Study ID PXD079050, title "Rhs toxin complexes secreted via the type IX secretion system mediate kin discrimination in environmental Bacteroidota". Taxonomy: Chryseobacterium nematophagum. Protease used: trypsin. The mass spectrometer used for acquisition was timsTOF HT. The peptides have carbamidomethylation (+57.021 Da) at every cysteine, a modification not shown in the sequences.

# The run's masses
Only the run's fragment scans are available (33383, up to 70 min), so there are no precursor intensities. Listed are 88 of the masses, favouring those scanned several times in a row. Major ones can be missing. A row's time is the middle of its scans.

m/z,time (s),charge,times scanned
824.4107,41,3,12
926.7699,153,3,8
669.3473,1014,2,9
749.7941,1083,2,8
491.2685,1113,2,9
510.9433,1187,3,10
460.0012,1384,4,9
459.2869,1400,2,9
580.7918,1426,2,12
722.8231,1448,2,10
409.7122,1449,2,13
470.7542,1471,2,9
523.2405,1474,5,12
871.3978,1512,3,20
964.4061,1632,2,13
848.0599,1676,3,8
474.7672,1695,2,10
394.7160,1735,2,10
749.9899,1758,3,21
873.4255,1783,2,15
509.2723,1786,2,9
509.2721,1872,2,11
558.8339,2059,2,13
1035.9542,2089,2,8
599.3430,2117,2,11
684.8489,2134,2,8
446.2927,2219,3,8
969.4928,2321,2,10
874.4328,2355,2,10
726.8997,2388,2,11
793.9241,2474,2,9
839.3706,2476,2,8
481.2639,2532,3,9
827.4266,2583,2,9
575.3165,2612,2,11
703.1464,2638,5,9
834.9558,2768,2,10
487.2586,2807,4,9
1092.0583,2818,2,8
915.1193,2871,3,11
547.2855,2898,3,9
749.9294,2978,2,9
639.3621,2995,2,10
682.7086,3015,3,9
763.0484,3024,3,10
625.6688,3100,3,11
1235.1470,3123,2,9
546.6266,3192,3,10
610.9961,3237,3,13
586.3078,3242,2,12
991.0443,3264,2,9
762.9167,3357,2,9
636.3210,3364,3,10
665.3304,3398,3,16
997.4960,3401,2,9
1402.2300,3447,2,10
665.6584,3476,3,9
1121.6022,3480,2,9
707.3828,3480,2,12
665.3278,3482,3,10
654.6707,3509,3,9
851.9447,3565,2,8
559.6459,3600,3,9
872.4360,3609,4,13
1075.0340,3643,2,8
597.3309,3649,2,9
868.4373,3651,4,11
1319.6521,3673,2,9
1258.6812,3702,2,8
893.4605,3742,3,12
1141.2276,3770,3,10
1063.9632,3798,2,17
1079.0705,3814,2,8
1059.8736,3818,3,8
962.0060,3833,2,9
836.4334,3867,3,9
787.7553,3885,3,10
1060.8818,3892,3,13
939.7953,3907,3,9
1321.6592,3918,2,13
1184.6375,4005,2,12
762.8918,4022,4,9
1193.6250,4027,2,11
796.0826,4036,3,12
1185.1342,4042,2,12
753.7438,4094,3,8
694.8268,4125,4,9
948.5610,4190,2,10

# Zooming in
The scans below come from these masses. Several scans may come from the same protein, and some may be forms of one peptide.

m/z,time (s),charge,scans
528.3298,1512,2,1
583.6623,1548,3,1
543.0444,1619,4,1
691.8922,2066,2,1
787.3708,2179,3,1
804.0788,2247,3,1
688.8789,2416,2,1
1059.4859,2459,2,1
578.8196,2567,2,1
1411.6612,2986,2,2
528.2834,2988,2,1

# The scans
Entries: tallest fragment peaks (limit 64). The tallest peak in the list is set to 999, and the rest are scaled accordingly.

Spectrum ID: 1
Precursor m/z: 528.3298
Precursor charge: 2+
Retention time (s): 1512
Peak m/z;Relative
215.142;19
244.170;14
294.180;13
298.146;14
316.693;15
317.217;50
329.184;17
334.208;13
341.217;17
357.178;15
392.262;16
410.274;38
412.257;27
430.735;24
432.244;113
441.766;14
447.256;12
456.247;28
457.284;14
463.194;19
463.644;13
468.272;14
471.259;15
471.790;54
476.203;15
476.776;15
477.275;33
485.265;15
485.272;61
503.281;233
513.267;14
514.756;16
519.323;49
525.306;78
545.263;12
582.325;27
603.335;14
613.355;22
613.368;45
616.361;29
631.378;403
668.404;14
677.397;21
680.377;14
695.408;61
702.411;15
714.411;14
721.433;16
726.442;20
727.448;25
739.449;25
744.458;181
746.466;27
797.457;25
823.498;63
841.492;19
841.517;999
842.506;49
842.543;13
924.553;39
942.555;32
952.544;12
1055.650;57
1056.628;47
Sequence: LTPIKAN[Deamidated]GIK - confident
Protein: Outer membrane lipoprotein carrier protein LolA (D1631_10595, A0A3M7LB71)
Assignments: 215.142 (b(2)), 294.180 (b(3)-H2O), 317.217 (y(3)), 357.178 (internal AN[Deamidated]GI), 410.274 (internal PIKA), 432.244 (y(4)), 471.790 (y(9)^2), 503.281 (y(5)), 519.323 (precursor-H2O^2), 525.306 (internal PIKAN[Deamidated]), 582.325 (internal PIKAN[Deamidated]G), 631.378 (y(6)), 721.433 (b(7)-H2O), 727.448 (y(7)-NH3), 739.449 (b(7)), 744.458 (y(7)), 841.517 (y(8)), 924.553 (y(9)-H2O), 942.555 (y(9)), 1055.650 (precursor)

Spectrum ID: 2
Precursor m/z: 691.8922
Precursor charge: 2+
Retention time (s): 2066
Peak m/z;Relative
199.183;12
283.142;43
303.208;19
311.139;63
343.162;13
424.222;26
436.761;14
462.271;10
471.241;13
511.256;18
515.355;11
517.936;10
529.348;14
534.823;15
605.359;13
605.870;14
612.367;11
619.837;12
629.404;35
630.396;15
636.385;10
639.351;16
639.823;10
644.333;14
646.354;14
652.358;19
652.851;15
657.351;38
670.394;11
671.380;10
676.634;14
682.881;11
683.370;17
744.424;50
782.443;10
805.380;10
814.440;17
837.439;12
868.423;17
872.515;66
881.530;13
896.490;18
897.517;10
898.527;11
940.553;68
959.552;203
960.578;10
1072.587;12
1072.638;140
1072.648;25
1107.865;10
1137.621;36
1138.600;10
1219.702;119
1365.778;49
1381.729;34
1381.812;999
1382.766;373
Sequence: YFISKDNLVGVK - confident
Protein: WG repeat-containing protein (D1632_12980, A0A3M7L704)
Assignments: 283.142 (a(2)), 303.208 (y(3)), 311.139 (b(2)), 343.162 (internal DNL), 424.222 (b(3)), 436.761 (y(8)^2), 511.256 (b(4)), 515.355 (y(5)), 612.367 (y(6)-NH3), 629.404 (y(6)), 639.351 (b(5)), 682.881 (precursor-H2O^2), 683.370 (precursor-NH3^2), 744.424 (y(7)), 868.423 (b(7)), 872.515 (y(8)), 959.552 (y(9)), 1072.638 (y(10)), 1219.702 (y(11)), 1382.766 (precursor)

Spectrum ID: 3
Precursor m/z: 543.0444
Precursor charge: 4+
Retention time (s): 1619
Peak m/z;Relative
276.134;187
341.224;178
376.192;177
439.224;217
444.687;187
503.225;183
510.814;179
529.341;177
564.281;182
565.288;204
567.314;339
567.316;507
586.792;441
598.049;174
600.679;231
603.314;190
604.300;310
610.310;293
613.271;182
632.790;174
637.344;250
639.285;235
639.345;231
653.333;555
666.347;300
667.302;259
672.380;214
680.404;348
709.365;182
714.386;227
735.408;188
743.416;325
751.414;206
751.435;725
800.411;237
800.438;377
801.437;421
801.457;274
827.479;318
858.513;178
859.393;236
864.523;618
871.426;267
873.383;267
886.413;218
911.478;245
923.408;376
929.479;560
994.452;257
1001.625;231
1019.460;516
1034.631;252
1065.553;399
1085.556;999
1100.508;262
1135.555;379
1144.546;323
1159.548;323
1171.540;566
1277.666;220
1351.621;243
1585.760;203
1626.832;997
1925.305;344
Sequence: IEQHGNNKDVAVIAIKEYK - probable
Protein: Outer membrane lipoprotein carrier protein LolA (D1631_10595, A0A3M7LB71)
Assignments: 439.224 (y(3)), 567.314 (y(4)), 653.333 (b(12)^2), 680.404 (y(5)), 751.435 (y(6)), 864.523 (y(7)), 1019.460 (b(9)-NH3), 1034.631 (y(9)), 1135.555 (b(10))

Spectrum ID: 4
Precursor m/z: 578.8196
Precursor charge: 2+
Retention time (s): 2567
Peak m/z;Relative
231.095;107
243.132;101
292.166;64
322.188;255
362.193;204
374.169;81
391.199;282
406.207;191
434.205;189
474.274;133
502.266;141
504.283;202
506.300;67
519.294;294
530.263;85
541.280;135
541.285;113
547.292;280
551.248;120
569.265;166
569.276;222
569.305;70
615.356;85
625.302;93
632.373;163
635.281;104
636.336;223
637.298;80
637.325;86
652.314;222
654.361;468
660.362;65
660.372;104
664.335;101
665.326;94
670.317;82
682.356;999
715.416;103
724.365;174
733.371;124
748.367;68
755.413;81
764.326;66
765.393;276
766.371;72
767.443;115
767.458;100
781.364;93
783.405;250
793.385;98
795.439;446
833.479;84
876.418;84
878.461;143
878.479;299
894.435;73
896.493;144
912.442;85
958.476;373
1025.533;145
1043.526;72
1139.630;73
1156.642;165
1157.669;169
Sequence: YKNYIITEL - confident
Protein: Outer membrane lipoprotein carrier protein LolA (D1631_10595, A0A3M7LB71)
Assignments: 243.132 (y(2)-H2O), 292.166 (b(2)), 362.193 (y(3)), 391.199 (internal NYI), 406.207 (b(3)), 504.283 (internal NYII), 519.294 (internal KNYI), 541.280 (a(4)), 569.276 (b(4)), 654.361 (a(5)), 664.335 (b(5)-H2O), 665.326 (b(5)-NH3), 682.356 (b(5)), 767.443 (a(6)), 795.439 (b(6)), 878.479 (b(7)-H2O), 896.493 (b(7)), 1025.533 (b(8))

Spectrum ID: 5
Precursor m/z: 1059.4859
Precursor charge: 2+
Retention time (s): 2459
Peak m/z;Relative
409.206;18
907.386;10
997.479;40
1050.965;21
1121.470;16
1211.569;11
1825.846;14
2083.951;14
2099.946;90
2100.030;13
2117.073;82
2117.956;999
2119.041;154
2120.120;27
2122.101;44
Sequence: EYKENQDVDPNMFVFDK - probable
Protein: Outer membrane lipoprotein carrier protein LolA (D1631_10595, A0A3M7LB71)
Assignments: 409.206 (y(3)), 907.386 (b(7)), 997.479 (y(8)), 1050.965 (precursor-NH3^2), 1121.470 (b(9)), 1211.569 (y(10)), 1825.846 (y(15))

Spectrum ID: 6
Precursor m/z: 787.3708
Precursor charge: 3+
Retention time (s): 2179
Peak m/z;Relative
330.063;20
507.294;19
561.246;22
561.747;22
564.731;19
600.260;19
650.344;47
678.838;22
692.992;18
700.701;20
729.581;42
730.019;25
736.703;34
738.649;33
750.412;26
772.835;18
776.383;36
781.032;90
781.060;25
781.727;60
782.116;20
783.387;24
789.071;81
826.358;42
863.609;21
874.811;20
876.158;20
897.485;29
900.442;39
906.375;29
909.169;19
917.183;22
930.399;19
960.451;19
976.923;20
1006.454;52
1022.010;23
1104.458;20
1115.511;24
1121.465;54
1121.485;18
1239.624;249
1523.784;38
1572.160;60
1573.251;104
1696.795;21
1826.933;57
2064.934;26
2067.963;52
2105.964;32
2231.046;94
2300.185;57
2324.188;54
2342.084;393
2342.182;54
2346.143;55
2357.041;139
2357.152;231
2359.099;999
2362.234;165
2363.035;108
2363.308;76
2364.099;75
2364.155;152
Compared with scan 5, this peptide measures about 242.13 Da heavier. Shared peaks include that scan's b(9). Shifted by that mass: scan 5's y(8) to 1239.624 (y(10) here), y(15) to 2067.963 (y(17) here).
Sequence: EYKENQDVDPNMFVFDKNK - probable
Protein: Outer membrane lipoprotein carrier protein LolA (D1631_10595, A0A3M7LB71)
Assignments: 561.246 (b(9)^2), 561.747 (b(9)^2 13C), 750.412 (y(6)), 897.485 (y(7)), 1006.454 (b(8)), 1104.458 (b(9)-NH3), 1121.465 (b(9)), 1239.624 (y(10)), 1696.795 (y(14)), 2067.963 (y(17)), 2231.046 (y(18))

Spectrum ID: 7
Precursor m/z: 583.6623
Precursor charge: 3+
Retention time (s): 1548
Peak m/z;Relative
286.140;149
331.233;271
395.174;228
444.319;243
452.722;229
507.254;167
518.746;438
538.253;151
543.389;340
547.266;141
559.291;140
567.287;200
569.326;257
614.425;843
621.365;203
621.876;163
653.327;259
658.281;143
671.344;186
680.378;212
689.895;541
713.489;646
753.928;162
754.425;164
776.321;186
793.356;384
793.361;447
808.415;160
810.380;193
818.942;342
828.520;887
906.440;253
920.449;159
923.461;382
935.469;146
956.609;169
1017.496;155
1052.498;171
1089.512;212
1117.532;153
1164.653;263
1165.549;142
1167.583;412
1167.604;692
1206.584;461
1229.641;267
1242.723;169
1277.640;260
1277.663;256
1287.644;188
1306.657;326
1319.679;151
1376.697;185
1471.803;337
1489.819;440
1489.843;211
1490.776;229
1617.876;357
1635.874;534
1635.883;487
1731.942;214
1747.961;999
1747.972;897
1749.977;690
Sequence: IEQHGNNKDVAVIAIK - confident
Protein: Outer membrane lipoprotein carrier protein LolA (D1631_10595, A0A3M7LB71)
Assignments: 286.140 (internal DVA), 331.233 (y(3)), 444.319 (y(4)), 452.722 (b(8)-NH3^2), 518.746 (b(9)^2), 543.389 (y(5)), 547.266 (b(5)-H2O), 614.425 (y(6)), 621.365 (y(12)^2), 653.327 (b(12)^2), 689.895 (y(13)^2), 713.489 (y(7)), 753.928 (y(14)^2), 754.425 (y(14)^2 13C), 776.321 (b(7)-NH3), 793.361 (b(7)), 828.520 (y(8)), 956.609 (y(9)), 1117.532 (b(10)-H2O), 1206.584 (b(11)), 1287.644 (b(12)-H2O), 1489.819 (y(14)-NH3), 1617.876 (y(15)-H2O), 1635.883 (y(15))

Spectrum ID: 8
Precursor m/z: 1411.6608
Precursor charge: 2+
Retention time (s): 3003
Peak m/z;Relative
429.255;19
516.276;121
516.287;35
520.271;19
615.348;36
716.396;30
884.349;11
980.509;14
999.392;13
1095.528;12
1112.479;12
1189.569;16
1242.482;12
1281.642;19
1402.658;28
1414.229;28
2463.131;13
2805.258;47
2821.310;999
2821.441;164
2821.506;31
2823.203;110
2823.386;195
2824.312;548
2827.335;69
Sequence: unknown
Seems to contain ions of: SALSSGCGYDIMALNSVDYTTVSPNAK [z=2] - 516.276 (y(5)), 615.348 (y(6)), 716.396 (y(7)), 980.509 (y(9)), 1095.528 (y(10)), 2463.131 (y(23))

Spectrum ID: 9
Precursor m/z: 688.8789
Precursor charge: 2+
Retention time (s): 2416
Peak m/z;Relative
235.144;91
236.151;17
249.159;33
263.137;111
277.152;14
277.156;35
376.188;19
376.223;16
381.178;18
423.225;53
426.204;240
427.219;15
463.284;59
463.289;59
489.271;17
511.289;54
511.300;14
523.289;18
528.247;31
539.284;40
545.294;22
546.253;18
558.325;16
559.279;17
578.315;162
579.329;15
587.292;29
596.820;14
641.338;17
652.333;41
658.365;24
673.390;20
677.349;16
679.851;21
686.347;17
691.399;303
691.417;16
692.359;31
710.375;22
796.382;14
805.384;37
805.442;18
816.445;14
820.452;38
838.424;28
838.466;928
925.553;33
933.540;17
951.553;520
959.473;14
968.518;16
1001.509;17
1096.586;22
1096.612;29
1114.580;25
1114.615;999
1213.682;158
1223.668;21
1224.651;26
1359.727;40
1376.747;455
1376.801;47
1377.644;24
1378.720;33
Sequence: YVYLFLDSTKK - confident
Protein: Outer membrane lipoprotein carrier protein LolA (D1631_10595, A0A3M7LB71)
Assignments: 235.144 (a(2)), 249.159 (internal YL-CO), 263.137 (b(2)), 277.156 (internal YL), 376.188 (internal FLD), 376.223 (internal VYL), 426.204 (b(3)), 463.289 (y(4)), 489.271 (internal LFLD), 511.289 (a(4)), 523.289 (internal VYLF), 539.284 (b(4)), 578.315 (y(5)), 658.365 (a(5)), 673.390 (y(6)-H2O), 686.347 (b(5)), 691.399 (y(6)), 820.452 (y(7)-H2O), 838.466 (y(7)), 933.540 (y(8)-H2O), 951.553 (y(8)), 1001.509 (b(8)), 1096.612 (y(9)-H2O), 1114.615 (y(9)), 1213.682 (y(10)), 1376.747 (precursor)

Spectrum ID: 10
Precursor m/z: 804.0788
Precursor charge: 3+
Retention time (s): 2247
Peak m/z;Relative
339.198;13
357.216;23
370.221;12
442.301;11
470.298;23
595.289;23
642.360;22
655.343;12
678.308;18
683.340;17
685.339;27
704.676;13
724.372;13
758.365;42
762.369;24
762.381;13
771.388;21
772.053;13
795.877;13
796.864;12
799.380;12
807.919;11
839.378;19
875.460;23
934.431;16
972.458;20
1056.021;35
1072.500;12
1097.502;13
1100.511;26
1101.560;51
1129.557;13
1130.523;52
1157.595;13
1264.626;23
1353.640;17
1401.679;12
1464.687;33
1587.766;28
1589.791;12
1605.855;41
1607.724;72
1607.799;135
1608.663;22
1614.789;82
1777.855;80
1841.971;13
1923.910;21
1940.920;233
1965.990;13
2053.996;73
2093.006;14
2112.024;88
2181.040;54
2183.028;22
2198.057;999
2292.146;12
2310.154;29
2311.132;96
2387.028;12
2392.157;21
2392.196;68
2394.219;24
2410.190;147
Sequence: VLSGIYYVNHYPELSENEKR - confident
Protein: WG repeat-containing protein (D1632_12980, A0A3M7L704)
Assignments: 339.198 (b(4)-H2O), 357.216 (b(4)), 442.301 (a(5)), 470.298 (b(5)), 655.343 (b(11)^2), 758.365 (y(12)^2), 762.369 (y(6)), 799.380 (y(13)-NH3^2), 875.460 (y(7)), 1056.021 (y(17)^2), 1101.560 (y(9)), 1129.557 (b(10)-NH3), 1264.626 (y(10)), 1401.679 (y(11)), 1614.789 (y(13)), 1777.855 (y(14)), 1923.910 (y(15)-NH3), 1940.920 (y(15)), 2053.996 (y(16)), 2093.006 (y(17)-H2O), 2181.040 (y(18)-NH3), 2198.057 (y(18)), 2311.132 (y(19))

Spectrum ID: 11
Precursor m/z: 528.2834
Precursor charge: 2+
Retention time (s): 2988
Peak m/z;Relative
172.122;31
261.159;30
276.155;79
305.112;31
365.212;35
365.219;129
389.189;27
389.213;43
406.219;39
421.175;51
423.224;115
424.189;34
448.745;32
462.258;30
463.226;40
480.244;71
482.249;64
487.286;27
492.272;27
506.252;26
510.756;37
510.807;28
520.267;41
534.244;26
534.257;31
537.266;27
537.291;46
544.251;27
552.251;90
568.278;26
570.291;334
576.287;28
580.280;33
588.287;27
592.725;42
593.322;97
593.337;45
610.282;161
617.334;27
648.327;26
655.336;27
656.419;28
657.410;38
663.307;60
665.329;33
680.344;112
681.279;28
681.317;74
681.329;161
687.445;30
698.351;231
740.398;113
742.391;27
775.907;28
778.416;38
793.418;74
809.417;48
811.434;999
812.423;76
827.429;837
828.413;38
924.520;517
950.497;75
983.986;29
Sequence: MILQFFEK - confident
Protein: WG repeat-containing protein (D1632_12980, A0A3M7L704)
Assignments: 276.155 (y(2)), 406.219 (y(6)^2), 423.224 (y(3)), 424.189 (internal FFE), 570.291 (y(4)), 680.344 (y(5)-H2O), 681.329 (y(5)-NH3), 698.351 (y(5)), 793.418 (y(6)-H2O), 811.434 (y(6)), 924.520 (y(7))
Likely interfering peptide: NISFLDFAK [z=2] - 365.219 (y(3)), 480.244 (y(4)), 740.398 (y(6)), 827.429 (y(7))

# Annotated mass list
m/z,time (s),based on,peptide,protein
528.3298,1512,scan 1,LTPIKAN[Deamidated]GIK,Outer membrane lipoprotein carrier protein LolA (A0A3M7LB71)
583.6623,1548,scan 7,IEQHGNNKDVAVIAIK,Outer membrane lipoprotein carrier protein LolA (A0A3M7LB71)
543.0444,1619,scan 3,IEQHGNNKDVAVIAIKEYK,Outer membrane lipoprotein carrier protein LolA (A0A3M7LB71)
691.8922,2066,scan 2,YFISKDNLVGVK,WG repeat-containing protein (A0A3M7L704)
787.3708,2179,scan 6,EYKENQDVDPNMFVFDKNK,Outer membrane lipoprotein carrier protein LolA (A0A3M7LB71)
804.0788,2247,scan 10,VLSGIYYVNHYPELSENEKR,WG repeat-containing protein (A0A3M7L704)
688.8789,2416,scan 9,YVYLFLDSTKK,Outer membrane lipoprotein carrier protein LolA (A0A3M7LB71)
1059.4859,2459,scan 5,EYKENQDVDPNMFVFDK,Outer membrane lipoprotein carrier protein LolA (A0A3M7LB71)
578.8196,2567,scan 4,YKNYIITEL,Outer membrane lipoprotein carrier protein LolA (A0A3M7LB71)
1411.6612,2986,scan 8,no label,-
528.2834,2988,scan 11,MILQFFEK,WG repeat-containing protein (A0A3M7L704)

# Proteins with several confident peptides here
- Scans 1, 3, 4, 5, 6, 7 and 9: 7 peptides of Outer membrane lipoprotein carrier protein LolA (D1631_10595, A0A3M7LB71). These scans cover residues 147-167 and 172-215 of its 215 residues.
- Scans 2, 10 and 11: 3 peptides of WG repeat-containing protein (D1632_12980, A0A3M7L704). These scans cover residues 25-36, 206-213 and 217-236 of its 318 residues.